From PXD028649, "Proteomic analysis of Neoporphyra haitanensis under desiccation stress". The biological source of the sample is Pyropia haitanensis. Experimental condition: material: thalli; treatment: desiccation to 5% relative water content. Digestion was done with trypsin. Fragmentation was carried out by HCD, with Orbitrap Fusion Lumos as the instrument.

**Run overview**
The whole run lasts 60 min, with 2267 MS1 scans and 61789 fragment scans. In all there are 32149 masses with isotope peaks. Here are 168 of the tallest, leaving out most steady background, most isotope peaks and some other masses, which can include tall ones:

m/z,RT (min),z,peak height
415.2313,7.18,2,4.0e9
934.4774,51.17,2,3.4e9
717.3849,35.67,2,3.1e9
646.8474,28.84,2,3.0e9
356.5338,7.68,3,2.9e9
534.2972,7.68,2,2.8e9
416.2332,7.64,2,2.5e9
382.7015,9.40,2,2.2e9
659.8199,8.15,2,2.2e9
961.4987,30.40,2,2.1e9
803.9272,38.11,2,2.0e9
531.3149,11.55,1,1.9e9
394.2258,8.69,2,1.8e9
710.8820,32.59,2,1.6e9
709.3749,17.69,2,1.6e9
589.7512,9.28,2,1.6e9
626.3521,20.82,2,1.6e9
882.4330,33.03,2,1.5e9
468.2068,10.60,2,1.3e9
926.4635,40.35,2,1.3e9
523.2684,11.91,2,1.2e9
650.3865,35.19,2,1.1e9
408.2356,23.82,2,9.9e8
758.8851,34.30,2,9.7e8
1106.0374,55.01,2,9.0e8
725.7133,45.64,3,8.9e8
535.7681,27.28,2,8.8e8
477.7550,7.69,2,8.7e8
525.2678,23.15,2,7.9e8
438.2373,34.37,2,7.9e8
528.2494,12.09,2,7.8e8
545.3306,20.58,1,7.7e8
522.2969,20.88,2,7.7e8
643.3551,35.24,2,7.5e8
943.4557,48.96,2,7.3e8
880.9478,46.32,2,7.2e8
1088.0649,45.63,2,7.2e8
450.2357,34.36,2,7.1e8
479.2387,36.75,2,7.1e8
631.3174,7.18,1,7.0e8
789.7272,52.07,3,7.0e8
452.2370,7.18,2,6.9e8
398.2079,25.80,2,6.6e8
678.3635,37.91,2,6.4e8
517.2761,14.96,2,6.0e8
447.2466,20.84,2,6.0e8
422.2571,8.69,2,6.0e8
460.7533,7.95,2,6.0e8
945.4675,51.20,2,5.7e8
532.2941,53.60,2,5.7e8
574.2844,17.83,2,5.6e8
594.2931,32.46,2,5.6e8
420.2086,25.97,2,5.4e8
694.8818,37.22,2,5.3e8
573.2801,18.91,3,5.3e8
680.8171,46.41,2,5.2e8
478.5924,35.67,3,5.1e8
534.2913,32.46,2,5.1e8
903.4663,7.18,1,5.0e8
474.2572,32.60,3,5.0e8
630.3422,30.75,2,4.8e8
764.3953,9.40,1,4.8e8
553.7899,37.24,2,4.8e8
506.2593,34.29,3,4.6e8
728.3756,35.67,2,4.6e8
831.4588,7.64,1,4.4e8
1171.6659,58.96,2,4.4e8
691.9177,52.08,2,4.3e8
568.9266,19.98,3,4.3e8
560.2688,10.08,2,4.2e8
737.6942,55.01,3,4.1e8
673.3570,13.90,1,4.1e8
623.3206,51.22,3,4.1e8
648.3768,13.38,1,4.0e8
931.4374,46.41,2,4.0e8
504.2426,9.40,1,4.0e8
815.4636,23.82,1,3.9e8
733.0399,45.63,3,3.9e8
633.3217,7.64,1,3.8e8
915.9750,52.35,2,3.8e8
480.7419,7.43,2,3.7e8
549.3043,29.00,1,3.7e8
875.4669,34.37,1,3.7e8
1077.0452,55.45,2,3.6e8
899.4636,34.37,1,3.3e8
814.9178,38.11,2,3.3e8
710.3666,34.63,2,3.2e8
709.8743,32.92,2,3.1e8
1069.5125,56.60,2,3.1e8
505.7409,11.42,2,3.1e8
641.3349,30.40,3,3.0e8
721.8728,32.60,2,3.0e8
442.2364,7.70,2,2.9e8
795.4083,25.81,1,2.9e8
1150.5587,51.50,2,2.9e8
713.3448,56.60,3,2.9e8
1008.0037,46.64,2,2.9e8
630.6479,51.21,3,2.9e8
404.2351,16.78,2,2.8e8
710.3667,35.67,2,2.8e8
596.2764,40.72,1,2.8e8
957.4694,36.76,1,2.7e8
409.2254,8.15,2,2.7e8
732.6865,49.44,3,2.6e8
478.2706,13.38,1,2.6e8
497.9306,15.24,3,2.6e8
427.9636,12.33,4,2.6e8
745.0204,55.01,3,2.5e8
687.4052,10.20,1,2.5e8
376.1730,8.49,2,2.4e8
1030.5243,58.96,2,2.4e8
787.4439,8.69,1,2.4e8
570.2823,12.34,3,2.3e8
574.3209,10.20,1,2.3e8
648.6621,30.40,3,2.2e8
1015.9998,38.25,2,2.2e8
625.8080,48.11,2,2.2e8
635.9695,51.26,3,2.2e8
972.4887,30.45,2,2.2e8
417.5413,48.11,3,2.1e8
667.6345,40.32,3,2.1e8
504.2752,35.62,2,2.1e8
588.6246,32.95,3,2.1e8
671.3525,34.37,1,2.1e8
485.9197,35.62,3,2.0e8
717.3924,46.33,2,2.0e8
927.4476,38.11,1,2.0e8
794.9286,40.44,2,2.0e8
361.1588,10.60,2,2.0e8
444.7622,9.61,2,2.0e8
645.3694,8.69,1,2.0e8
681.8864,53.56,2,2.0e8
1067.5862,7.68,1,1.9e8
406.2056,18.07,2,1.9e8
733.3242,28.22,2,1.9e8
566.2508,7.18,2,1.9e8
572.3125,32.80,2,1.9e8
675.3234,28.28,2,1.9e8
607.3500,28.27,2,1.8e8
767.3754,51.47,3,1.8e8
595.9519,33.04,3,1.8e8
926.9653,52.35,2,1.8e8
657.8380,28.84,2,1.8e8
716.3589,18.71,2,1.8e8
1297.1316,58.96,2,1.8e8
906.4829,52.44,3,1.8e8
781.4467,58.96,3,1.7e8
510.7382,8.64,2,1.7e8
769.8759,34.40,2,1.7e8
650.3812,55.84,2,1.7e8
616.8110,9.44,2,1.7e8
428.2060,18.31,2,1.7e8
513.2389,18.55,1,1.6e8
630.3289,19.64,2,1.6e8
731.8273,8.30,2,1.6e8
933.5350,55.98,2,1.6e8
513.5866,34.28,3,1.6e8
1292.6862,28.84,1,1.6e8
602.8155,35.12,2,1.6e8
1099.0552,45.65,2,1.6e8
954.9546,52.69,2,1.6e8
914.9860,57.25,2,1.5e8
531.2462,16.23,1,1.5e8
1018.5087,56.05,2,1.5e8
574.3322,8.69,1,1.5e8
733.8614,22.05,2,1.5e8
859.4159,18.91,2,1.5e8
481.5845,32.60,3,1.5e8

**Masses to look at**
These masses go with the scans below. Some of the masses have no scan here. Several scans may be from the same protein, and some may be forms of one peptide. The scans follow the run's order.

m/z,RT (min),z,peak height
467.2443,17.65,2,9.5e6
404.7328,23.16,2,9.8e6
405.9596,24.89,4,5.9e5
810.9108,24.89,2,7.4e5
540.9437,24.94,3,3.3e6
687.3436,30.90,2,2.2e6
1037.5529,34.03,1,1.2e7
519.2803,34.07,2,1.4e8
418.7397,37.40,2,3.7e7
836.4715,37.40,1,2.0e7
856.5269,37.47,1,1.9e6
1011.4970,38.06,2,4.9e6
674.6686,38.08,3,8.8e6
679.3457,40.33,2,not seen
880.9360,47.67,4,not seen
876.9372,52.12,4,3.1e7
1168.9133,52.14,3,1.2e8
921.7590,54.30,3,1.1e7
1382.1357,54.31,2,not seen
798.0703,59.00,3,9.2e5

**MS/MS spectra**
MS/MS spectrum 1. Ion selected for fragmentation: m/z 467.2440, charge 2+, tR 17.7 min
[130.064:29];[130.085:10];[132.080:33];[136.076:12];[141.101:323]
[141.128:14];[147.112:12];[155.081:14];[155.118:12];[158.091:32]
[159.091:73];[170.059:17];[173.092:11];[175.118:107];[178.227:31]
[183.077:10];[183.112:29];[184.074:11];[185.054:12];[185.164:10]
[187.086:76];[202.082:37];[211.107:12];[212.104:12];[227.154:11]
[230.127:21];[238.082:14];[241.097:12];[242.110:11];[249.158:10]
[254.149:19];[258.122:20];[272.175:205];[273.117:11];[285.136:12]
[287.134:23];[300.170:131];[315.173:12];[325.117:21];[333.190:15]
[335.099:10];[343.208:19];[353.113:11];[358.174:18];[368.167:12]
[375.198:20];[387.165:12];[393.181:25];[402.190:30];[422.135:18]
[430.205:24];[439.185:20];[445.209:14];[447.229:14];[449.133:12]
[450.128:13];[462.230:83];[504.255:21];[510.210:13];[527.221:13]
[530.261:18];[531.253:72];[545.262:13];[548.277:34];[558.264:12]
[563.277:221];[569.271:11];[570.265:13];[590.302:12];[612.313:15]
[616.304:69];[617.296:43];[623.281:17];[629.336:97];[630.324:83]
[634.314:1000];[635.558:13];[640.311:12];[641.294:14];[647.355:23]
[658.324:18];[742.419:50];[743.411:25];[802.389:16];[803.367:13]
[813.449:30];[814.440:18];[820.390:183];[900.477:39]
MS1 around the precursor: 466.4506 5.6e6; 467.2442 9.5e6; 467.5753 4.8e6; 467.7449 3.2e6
Assigned peaks: 155.081: int AT-H2O; 158.091: y1-NH3; 159.091: imm(W); 173.092: int AT; 175.118: y1; 230.127: int WA-CO; 258.122: int WA; 272.175: a2; 287.134: y2-NH3; 300.170: b2; 343.208: a3; 358.174: y3-NH3; 375.198: y3; 402.190: y7-NH3(2+); 462.230: y4; 545.262: y5-H2O; 563.277: y5; 612.313: b6-H2O; 616.304: y6-H2O; 630.324: b6; 634.314: y6; 802.389: y7-H2O; 803.367: y7-NH3; 820.390: y7
Call: LWATSAER
Confidence: 99%
From: Uncharacterized protein (I4F81_007707, A0ACC3C4T2, Pyropia yezoensis)

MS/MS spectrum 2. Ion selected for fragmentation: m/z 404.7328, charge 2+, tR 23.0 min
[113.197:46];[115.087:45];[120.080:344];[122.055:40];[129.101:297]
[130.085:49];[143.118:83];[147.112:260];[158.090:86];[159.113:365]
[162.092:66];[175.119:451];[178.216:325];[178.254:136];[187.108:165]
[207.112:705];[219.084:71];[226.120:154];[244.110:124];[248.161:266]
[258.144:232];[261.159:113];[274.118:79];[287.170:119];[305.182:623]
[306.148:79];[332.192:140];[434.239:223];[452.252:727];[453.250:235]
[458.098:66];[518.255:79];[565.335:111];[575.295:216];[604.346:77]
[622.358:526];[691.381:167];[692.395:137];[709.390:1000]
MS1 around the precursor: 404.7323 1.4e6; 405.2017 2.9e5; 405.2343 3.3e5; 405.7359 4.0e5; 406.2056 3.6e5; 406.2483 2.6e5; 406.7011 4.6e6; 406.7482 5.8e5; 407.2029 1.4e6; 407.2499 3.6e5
Assigned peaks: 120.080: imm(F); 129.101: y1-H2O; 130.085: y1-NH3; 147.112: y1; 159.113: a2; 187.108: b2; 226.120: b3-H2O; 248.161: y2; 258.144: int SGI; 261.159: int IF; 287.170: y3-H2O; 305.182: y3; 306.148: int FGT; 434.239: y4-H2O; 452.252: y4; 565.335: y5; 604.346: y6-H2O; 622.358: y6; 691.381: y7-H2O; 709.390: y7
Call: VSGIFGTK
Confidence: 99%
From: Uncharacterized protein (I4F81_005541, A0ACC3BYM7, Pyropia yezoensis)

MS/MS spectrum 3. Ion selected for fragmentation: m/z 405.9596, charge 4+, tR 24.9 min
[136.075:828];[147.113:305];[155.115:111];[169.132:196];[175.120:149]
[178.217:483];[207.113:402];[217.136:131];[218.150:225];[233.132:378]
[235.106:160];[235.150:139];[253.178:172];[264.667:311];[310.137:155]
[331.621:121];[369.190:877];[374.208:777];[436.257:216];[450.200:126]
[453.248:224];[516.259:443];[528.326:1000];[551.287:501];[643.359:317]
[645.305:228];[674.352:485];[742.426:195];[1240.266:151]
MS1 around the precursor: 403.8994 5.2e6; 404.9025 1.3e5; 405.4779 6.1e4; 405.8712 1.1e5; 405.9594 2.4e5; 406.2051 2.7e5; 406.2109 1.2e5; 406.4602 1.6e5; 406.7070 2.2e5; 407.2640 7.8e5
Assigned peaks: 136.075: imm(Y); 175.120: y1; 264.667: y4(2+); 369.190: b3; 453.248: y7(2+); 516.259: b4; 528.326: y4; 643.359: y5; 645.305: b5; 742.426: y6
Call: RPDFEAYVDPQKR
Confidence: 99%
From: Uncharacterized protein (I4F81_005541, A0ACC3BYM7, Pyropia yezoensis)

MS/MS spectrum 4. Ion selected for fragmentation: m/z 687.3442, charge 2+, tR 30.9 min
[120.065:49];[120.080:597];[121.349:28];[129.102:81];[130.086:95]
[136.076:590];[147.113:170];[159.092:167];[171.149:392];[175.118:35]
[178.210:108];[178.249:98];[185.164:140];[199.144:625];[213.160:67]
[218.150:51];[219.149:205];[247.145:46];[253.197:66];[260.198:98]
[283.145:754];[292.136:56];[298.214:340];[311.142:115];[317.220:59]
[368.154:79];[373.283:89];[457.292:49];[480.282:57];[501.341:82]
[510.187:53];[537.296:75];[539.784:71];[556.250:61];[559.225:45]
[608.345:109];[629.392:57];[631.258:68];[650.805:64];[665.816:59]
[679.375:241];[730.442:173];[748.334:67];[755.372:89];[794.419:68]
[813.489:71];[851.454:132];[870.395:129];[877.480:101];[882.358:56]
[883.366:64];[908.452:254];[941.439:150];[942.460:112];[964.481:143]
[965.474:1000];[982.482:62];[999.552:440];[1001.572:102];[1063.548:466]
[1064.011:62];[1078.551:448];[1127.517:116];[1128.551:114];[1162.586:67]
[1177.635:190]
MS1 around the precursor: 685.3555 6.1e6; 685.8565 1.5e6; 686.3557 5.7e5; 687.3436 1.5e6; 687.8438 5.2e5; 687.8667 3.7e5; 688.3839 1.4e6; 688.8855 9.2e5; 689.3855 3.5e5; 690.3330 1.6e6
Assigned peaks: 120.080: imm(F); 129.102: y1-H2O; 130.086: y1-NH3; 136.076: imm(Y); 147.113: y1; 260.198: y2; 283.145: a2; 311.142: b2; 368.154: b3; 373.283: y3; 501.341: y4; 629.392: y5; 730.442: y6; 813.489: y7-CH4SO; 877.480: y7; 999.552: y9-CH4SO; 1063.548: y9
Call: FYGEM[+15.9949]TQQLLK
Confidence: 99%
From: Uncharacterized protein (I4F81_005541, A0ACC3BYM7, Pyropia yezoensis)

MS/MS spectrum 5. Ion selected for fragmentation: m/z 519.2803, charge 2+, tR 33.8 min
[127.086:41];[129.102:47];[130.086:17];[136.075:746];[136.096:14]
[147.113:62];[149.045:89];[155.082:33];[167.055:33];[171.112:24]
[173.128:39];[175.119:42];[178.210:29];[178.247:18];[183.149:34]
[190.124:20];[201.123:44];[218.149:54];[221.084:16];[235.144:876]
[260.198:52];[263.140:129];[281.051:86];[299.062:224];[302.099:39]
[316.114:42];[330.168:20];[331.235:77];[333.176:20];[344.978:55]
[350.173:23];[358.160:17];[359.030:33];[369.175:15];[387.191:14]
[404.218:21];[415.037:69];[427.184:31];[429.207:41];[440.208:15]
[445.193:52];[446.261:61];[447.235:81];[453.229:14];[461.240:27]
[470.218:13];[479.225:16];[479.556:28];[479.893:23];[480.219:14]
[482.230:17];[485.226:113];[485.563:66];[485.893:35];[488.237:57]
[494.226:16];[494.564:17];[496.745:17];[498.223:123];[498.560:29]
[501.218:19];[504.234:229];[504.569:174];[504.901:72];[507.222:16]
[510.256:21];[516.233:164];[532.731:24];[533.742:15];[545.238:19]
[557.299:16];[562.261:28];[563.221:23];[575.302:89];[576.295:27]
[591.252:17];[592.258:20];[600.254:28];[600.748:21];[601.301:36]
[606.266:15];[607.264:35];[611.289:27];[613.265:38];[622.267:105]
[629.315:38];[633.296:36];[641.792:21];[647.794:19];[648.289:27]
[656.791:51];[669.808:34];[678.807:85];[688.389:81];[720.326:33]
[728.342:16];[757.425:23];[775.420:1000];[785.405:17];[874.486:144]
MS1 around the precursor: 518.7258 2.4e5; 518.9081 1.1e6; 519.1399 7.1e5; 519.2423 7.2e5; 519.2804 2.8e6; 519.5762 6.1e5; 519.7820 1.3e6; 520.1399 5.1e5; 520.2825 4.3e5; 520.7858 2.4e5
Assigned peaks: 129.102: y1-H2O; 130.086: y1-NH3; 136.075: imm(Y); 147.113: y1; 173.128: int SL-CO; 201.123: int SL; 235.144: a2; 260.198: y2; 263.140: b2; 316.114: int EDA; 330.168: int SLE; 331.235: y3; 350.173: b3; 358.160: int LED; 445.193: int SLED; 446.261: y4; 557.299: y5-H2O; 575.302: y5; 688.389: y6; 775.420: y7; 874.486: y8
Call: YVSLEDAIK
Confidence: 99%
From: ATP synthase subunit beta, chloroplastic (atpB, Q1XDM8, Pyropia yezoensis)

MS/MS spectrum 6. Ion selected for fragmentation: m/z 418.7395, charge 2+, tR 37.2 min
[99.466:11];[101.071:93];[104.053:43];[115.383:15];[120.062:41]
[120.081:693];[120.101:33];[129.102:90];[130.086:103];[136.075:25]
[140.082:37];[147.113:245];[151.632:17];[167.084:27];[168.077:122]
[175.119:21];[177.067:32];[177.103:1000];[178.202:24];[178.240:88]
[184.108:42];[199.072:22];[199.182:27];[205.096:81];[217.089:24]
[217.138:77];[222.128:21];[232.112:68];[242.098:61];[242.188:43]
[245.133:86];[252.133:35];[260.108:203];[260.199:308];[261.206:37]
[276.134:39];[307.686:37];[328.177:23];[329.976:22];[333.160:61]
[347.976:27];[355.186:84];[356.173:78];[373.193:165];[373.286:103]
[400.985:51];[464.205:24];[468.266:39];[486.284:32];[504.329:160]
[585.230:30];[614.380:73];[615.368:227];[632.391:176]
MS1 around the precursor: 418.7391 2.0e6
Assigned peaks: 104.053: imm(M); 120.081: imm(F); 130.086: y1-NH3; 147.113: y1; 177.103: a2; 205.096: b2; 217.138: int MI-CO; 242.188: y2-H2O; 245.133: int MI; 260.108: int QM; 260.199: y2; 333.160: b3; 373.193: int QMI; 373.286: y3; 464.205: b4; 486.284: int QMIL; 504.329: y4; 615.368: y5-NH3; 632.391: y5
Call: GFQMILK
Confidence: 98%
From: ATP synthase subunit beta, chloroplastic (atpB, Q1XDM8, Pyropia yezoensis)

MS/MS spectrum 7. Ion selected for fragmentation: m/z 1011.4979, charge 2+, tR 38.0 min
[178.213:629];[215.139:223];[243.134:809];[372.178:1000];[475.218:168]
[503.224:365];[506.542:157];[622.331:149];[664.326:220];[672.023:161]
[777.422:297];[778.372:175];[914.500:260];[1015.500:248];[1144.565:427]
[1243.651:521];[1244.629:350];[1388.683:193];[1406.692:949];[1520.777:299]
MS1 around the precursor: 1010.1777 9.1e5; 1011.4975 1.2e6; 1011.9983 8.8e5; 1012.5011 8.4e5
Assigned peaks: 215.139: a2; 243.134: b2; 372.178: b3; 503.224: b4; 664.326: y6; 777.422: y7; 1015.500: y9; 1144.565: y10; 1243.651: y11; 1388.683: y12-H2O; 1406.692: y12
Call: LEEMIYVETHLNNTSTK
Confidence: 99%
From: Uncharacterized protein (I4F81_005541, A0ACC3BYM7, Pyropia yezoensis)

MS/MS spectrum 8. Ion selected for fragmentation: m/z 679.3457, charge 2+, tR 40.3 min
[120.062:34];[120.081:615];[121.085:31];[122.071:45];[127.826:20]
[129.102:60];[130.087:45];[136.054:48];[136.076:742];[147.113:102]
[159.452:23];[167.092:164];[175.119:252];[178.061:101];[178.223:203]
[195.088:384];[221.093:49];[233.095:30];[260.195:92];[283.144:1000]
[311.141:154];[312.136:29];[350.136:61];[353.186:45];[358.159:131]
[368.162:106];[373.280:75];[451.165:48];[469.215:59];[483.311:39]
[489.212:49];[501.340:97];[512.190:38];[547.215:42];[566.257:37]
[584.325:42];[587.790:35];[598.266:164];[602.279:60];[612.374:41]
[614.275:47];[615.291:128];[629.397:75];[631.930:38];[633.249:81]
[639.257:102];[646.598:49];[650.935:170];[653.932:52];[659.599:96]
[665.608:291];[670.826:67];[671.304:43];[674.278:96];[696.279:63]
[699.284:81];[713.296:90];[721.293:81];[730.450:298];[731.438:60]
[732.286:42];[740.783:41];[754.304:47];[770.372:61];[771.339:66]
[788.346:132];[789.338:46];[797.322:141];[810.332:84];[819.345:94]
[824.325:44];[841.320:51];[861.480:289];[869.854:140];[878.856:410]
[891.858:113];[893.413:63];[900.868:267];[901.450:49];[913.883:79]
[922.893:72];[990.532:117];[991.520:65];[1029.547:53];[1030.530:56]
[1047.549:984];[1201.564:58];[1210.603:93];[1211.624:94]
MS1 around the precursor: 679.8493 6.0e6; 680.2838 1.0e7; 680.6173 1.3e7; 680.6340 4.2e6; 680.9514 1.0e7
Relative to scan 4, this peptide measures about 16.00 Da lighter. The peaks in common include scan 4's b2, b3, y1, y2, y3, y4, y5 and y6. Shifted by that mass: scan 4's y7 to 861.480, y9 to 1047.549.
Assigned peaks: 120.081: imm(F); 121.085: imm(F) M+1; 129.102: y1-H2O; 130.087: y1-NH3; 136.076: imm(Y); 147.113: y1; 221.093: int YG; 233.095: int MT; 260.195: y2; 283.144: a2; 311.141: b2; 350.136: int YGE; 368.162: b3; 373.280: y3; 489.212: int MTQQ; 501.340: y4; 612.374: y5-NH3; 629.397: y5; 670.826: precursor-NH3(2+); 730.450: y6; 861.480: y7; 990.532: y8; 1029.547: y9-H2O; 1030.530: y9-NH3; 1047.549: y9; 1210.603: y10
Call: FYGEMTQQLLK
Confidence: 99%
From: Uncharacterized protein (I4F81_005541, A0ACC3BYM7, Pyropia yezoensis)

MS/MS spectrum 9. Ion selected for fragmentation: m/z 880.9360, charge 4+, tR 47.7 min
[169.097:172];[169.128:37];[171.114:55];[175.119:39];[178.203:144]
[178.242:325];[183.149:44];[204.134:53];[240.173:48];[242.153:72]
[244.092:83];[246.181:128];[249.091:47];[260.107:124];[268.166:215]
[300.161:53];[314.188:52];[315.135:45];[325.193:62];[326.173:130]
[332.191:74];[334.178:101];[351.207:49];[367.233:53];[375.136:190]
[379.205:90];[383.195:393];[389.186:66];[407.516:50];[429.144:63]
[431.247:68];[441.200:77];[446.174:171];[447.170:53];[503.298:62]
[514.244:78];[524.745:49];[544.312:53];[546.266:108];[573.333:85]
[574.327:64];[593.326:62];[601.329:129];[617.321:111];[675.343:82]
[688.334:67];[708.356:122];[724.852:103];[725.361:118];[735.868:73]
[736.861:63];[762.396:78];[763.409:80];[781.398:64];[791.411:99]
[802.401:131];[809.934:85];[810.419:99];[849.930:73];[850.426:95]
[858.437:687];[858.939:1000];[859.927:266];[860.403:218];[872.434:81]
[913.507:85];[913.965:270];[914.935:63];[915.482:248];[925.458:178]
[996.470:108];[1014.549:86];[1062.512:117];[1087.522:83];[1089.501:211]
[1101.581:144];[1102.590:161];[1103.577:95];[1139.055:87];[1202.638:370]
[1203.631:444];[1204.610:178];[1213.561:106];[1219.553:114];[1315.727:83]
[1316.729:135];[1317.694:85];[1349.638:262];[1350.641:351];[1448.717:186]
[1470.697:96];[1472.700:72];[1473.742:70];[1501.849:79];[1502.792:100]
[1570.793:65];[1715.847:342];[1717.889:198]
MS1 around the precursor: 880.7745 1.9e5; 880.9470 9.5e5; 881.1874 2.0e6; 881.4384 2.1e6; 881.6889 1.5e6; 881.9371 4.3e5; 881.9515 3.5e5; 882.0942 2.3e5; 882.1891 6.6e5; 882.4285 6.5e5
Assigned peaks: 171.114: b2; 246.181: y2; 268.166: int PAV; 326.173: int DPL; 334.178: b3; 367.233: int PGIV; 383.195: int PAVD; 389.186: int M[+15.9949]LQ; 441.200: int DPLD; 574.327: y5; 593.326: int PAVDPL; 601.329: b6; 724.852: y13(2+); 762.396: y7; 781.398: y14(2+); 849.930: y16-NH3(2+); 850.426: y16-NH3(2+) M+1; 858.437: y16(2+); 858.939: y16(2+) M+1; 913.965: y17-NH3(2+); 925.458: y8; 1062.512: y9; 1349.638: y12; 1350.641: y12 M+1; 1448.717: y13; 1715.847: y16
Call: GIYPAVDPLDSTSTM[+15.9949]LQPGIVGTEHYSTAQEVK
Confidence: 90%
From: ATP synthase subunit beta, chloroplastic (atpB, Q1XDM8, Pyropia yezoensis)
Probable second peptide in the scan: MQDAITSVINAADVQGK [z=2] - 204.134: y2; 260.107: b2; 332.191: y3; 375.136: b3; 446.174: b4; 802.401: y8; 1202.638: y12; 1315.727: y13

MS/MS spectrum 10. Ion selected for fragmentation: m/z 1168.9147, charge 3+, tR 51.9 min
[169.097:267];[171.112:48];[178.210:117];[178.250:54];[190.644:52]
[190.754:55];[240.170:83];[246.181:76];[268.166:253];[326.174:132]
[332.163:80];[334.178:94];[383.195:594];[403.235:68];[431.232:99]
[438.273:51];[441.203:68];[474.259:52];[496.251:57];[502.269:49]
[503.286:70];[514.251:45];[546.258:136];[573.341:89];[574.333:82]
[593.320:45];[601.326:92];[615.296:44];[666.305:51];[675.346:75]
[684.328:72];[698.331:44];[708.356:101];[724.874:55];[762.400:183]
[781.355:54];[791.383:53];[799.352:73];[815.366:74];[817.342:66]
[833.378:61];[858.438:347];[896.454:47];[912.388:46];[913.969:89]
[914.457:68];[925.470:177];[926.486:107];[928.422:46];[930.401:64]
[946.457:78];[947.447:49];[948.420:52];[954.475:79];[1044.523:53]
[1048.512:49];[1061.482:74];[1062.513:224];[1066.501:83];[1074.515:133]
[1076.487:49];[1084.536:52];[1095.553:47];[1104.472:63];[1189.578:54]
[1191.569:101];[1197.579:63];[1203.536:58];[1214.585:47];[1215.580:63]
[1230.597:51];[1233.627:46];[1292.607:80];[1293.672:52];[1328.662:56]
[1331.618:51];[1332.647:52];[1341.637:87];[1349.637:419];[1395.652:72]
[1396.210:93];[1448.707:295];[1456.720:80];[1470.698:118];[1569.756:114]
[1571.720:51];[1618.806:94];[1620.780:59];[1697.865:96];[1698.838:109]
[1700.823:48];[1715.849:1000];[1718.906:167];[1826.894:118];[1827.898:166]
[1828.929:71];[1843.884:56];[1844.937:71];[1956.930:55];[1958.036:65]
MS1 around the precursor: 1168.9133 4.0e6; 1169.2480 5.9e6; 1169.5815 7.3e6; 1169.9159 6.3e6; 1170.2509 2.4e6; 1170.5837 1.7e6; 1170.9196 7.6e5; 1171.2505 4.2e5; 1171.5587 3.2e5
Compared with scan 9, this peptide measures about 15.99 Da lighter. Shared peaks include that scan's y2, y7, y8, y9, y12, y13, y16 and y16(2+).
Assigned peaks: 171.112: b2; 246.181: y2; 268.166: int PAV; 332.163: int YPA; 334.178: b3; 383.195: int PAVD; 403.235: a4; 431.232: b4; 502.269: b5; 503.286: y4; 514.251: int PLDST; 573.341: a6; 601.326: b6; 666.305: y12-H2O(2+); 762.400: y7; 858.438: y16(2+); 925.470: y8; 926.486: b9; 1044.523: y19(2+); 1062.513: y9; 1191.569: y10; 1292.607: y11; 1331.618: y12-H2O; 1349.637: y12; 1448.707: y13; 1618.806: y15; 1697.865: y16-H2O; 1698.838: y16-NH3; 1715.849: y16; 1826.894: y17-NH3; 1827.898: y17-NH3 M+1; 1843.884: y17
Call: GIYPAVDPLDSTSTMLQPGIVGTEHYSTAQEVK
Confidence: 99%
From: ATP synthase subunit beta, chloroplastic (atpB, Q1XDM8, Pyropia yezoensis)

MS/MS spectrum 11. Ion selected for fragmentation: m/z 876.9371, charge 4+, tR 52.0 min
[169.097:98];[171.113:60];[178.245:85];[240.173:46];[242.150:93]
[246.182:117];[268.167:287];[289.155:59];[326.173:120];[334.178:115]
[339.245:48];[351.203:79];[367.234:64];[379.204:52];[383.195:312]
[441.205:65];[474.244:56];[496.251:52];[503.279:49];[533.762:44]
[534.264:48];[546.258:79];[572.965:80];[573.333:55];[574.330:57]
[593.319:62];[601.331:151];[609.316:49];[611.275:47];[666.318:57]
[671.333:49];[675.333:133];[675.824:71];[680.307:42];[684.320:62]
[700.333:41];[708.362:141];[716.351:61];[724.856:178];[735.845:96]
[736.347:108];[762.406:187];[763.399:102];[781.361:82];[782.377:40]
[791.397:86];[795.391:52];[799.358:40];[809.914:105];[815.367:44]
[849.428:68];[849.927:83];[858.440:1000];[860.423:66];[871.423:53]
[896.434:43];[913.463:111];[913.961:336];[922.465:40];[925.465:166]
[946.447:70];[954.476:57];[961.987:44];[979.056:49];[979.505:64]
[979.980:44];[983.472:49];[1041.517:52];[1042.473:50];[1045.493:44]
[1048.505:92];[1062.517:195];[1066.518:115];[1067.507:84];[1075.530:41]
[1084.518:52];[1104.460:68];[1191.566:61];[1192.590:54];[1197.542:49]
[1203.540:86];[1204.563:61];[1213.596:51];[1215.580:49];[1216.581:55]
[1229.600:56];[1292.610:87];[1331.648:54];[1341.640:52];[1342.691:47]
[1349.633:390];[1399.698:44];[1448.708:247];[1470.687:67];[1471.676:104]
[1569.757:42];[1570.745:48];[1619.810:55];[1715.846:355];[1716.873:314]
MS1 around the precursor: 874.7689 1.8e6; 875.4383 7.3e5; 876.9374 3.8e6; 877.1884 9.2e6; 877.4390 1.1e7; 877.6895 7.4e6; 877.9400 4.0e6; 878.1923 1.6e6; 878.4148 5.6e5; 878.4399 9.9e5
The same neutral mass as scan 10, at another charge and at about the same time. The peaks in common include that scan's y8, y9, y10, y11, y12, y13, y16 and y16(2+).
Assigned peaks: 169.097: int PA; 171.113: b2; 242.150: int LQ; 246.182: y2; 268.167: int PAV; 326.173: int DPL; 334.178: b3; 367.234: int PGIV; 383.195: int PAVD; 503.279: y4; 574.330: y5; 601.331: b6; 666.318: y12-H2O(2+); 675.333: y12(2+); 716.351: b7; 724.856: y13(2+); 762.406: y7; 795.391: b8-H2O; 809.914: y15(2+); 849.428: y16-H2O(2+); 849.927: y16-NH3(2+); 858.440: y16(2+); 860.423: y24(3+); 913.463: y17-H2O(2+); 913.961: y17-NH3(2+); 922.465: y17(2+); 925.465: y8; 1041.517: b10; 1045.493: y9-NH3; 1062.517: y9; 1191.566: y10; 1229.600: b12; 1292.610: y11; 1331.648: y12-H2O; 1349.633: y12; 1399.698: b14-H2O; 1448.708: y13; 1715.846: y16
Call: GIYPAVDPLDSTSTMLQPGIVGTEHYSTAQEVK
Confidence: 99%
From: ATP synthase subunit beta, chloroplastic (atpB, Q1XDM8, Pyropia yezoensis)

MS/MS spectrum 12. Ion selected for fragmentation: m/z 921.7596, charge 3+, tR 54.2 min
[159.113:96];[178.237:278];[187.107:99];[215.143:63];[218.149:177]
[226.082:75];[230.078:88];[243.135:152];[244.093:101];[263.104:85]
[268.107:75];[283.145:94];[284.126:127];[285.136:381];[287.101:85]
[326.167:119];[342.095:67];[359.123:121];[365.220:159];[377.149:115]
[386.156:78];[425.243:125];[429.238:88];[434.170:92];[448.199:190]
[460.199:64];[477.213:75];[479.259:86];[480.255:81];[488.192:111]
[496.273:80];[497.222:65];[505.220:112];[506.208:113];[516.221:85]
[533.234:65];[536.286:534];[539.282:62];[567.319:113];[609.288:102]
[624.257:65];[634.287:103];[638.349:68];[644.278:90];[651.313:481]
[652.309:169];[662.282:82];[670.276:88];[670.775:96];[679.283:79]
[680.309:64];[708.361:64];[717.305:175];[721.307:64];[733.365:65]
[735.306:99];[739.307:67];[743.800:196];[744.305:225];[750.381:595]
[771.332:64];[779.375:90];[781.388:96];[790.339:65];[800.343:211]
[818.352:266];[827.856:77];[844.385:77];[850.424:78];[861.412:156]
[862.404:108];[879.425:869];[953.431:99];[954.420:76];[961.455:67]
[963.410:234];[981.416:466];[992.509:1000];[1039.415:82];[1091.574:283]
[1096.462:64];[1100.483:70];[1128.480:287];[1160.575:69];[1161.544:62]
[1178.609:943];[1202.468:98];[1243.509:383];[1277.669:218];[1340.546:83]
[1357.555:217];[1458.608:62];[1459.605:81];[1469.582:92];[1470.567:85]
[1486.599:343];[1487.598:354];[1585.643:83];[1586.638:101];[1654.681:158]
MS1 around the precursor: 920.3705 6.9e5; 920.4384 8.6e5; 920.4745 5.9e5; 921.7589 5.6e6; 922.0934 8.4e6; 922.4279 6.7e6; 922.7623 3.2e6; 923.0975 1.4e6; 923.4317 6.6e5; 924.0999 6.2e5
Assigned peaks: 159.113: int VS-CO; 187.107: int VS; 218.149: y2; 226.082: int NE-H2O; 230.078: int DN; 243.135: int LE; 244.093: int NE; 263.104: int FD; 285.136: b2; 287.101: int DGN; 359.123: int DNE; 365.220: y3; 377.149: int FDN; 429.238: int SVLE; 434.170: int DGNF; 448.199: b3; 479.259: y4; 505.220: b4; 536.286: y5; 634.287: y6-NH3; 651.313: y6; 670.276: b11-H2O(2+); 670.775: b11-NH3(2+); 679.283: b11(2+); 717.305: b6; 733.365: y7-NH3; 743.800: b12(2+); 744.305: b12(2+) M+1; 750.381: y7; 800.343: b7-H2O; 818.352: b7; 827.856: b14-H2O(2+); 861.412: y8-H2O; 862.404: y8-NH3; 879.425: y8; 963.410: b8-H2O; 981.416: b8; 992.509: y9; 1091.574: y10; 1100.483: a9; 1128.480: b9; 1178.609: y11; 1243.509: b10; 1277.669: y12; 1357.555: b11; 1458.608: a12; 1459.605: a12 M+1; 1469.582: b12-NH3; 1486.599: b12; 1487.598: b12 M+1; 1654.681: b14-H2O
Call: FHYGPDTYFDNEVSVLEVDGNFAK
Confidence: 99%
From: Uncharacterized protein (I4F81_005541, A0ACC3BYM7, Pyropia yezoensis)

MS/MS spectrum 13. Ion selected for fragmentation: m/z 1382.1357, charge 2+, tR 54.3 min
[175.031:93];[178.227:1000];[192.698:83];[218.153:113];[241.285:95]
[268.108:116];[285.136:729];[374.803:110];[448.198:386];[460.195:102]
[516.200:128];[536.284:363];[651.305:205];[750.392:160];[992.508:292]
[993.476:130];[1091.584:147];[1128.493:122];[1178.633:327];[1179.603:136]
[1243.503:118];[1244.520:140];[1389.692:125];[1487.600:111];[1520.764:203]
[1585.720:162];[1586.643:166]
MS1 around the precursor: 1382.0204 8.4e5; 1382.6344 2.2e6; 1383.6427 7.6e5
The same neutral mass as scan 12, at another charge and at about the same time. The peaks in common include that scan's b9, b10, y2, y5, y6, y7, y9 and y10.
Assigned peaks: 218.153: y2; 285.136: b2; 448.198: b3; 536.284: y5; 651.305: y6; 750.392: y7; 992.508: y9; 1091.584: y10; 1128.493: b9; 1243.503: b10; 1389.692: y13-NH3; 1520.764: y14
Call: FHYGPDTYFDNEVSVLEVDGNFAK
Confidence: 90%
From: Uncharacterized protein (I4F81_005541, A0ACC3BYM7, Pyropia yezoensis)

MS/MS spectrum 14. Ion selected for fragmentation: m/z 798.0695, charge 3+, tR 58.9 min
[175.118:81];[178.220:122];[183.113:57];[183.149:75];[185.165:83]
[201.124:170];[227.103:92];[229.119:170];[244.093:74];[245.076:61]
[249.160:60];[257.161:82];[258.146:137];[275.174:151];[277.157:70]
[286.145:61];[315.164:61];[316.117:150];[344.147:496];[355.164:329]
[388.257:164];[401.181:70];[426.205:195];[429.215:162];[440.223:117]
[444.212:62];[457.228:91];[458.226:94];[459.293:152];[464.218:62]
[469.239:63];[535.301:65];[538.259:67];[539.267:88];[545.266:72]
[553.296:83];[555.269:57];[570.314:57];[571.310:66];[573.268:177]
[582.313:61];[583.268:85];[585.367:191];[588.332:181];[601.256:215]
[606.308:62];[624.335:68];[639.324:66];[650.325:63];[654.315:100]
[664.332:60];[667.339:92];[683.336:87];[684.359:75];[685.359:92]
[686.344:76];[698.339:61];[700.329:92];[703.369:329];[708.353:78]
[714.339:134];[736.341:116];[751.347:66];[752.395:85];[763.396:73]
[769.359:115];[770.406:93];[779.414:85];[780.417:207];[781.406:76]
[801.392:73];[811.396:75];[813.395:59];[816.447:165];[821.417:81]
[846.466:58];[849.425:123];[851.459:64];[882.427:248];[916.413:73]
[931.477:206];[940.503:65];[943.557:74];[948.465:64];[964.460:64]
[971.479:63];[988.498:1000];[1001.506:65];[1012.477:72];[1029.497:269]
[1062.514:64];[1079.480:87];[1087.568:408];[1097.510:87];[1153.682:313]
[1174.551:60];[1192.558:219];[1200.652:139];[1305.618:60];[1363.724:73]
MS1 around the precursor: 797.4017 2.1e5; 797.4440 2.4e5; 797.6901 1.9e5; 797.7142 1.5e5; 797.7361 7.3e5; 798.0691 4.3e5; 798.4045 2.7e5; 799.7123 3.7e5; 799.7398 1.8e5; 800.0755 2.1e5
Assigned peaks: 201.124: a2; 227.103: int PE; 229.119: b2; 245.076: int DE; 249.160: int YL-CO; 257.161: y2-H2O; 258.146: y2-NH3; 275.174: y2; 277.157: int YL; 316.117: int DEA; 344.147: b3; 355.164: int PEQ; 388.257: y3; 457.228: b4; 459.293: y4; 571.310: y5-NH3; 573.268: int PEQAF; 588.332: y5; 683.336: b6; 685.359: y6-H2O; 686.344: y6-NH3; 703.369: y6; 811.396: b7; 816.447: y7; 882.427: b8; 931.477: y8; 971.479: y9-NH3; 988.498: y9; 1012.477: b9-NH3; 1029.497: b9; 1087.568: y10; 1174.551: b10-H2O; 1192.558: b10; 1200.652: y11; 1305.618: b11; 1363.724: y12
Call: LDDLPEQAFYLVGDIDEAIQK
Confidence: 99%
From: ATP synthase subunit beta, chloroplastic (atpB, Q1XDM8, Pyropia yezoensis)

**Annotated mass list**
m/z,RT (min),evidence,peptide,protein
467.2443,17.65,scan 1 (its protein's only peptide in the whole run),LWATSAER,Uncharacterized protein (A0ACC3C4T2) (rests on one peptide)
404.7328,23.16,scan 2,VSGIFGTK,Uncharacterized protein (A0ACC3BYM7)
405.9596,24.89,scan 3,RPDFEAYVDPQKR,Uncharacterized protein (A0ACC3BYM7)
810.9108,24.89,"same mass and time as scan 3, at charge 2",RPDFEAYVDPQKR,Uncharacterized protein (A0ACC3BYM7)
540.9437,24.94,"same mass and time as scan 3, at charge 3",RPDFEAYVDPQKR,Uncharacterized protein (A0ACC3BYM7)
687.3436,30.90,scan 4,FYGEM[+15.9949]TQQLLK,Uncharacterized protein (A0ACC3BYM7)
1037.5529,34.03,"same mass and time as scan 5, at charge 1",YVSLEDAIK,atpB
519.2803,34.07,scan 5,YVSLEDAIK,atpB
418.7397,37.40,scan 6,GFQMILK,atpB
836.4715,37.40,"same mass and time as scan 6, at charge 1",GFQMILK,atpB
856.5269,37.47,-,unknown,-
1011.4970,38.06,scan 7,LEEMIYVETHLNNTSTK,Uncharacterized protein (A0ACC3BYM7)
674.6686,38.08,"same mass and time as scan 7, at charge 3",LEEMIYVETHLNNTSTK,Uncharacterized protein (A0ACC3BYM7)
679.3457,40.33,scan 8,FYGEMTQQLLK,Uncharacterized protein (A0ACC3BYM7)
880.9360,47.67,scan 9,GIYPAVDPLDSTSTM[+15.9949]LQPGIVGTEHYSTAQEVK,atpB
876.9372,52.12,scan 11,GIYPAVDPLDSTSTMLQPGIVGTEHYSTAQEVK,atpB
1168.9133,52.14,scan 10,GIYPAVDPLDSTSTMLQPGIVGTEHYSTAQEVK,atpB
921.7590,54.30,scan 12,FHYGPDTYFDNEVSVLEVDGNFAK,Uncharacterized protein (A0ACC3BYM7)
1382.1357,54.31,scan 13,FHYGPDTYFDNEVSVLEVDGNFAK,Uncharacterized protein (A0ACC3BYM7)
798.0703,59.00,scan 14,LDDLPEQAFYLVGDIDEAIQK,atpB

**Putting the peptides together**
- Scans 2, 3, 4, 7, 8, 12 and 13: 5 peptides of Uncharacterized protein (I4F81_005541, A0ACC3BYM7, Pyropia yezoensis). These scans cover residues 70-77, 217-229 and 294-345 of its 384 residues.
- Scans 5, 6, 9, 10, 11 and 14: 4 peptides of ATP synthase subunit beta, chloroplastic (atpB, Q1XDM8, Pyropia yezoensis). These scans cover residues 343-375, 431-446 and 449-469 of its 475 residues.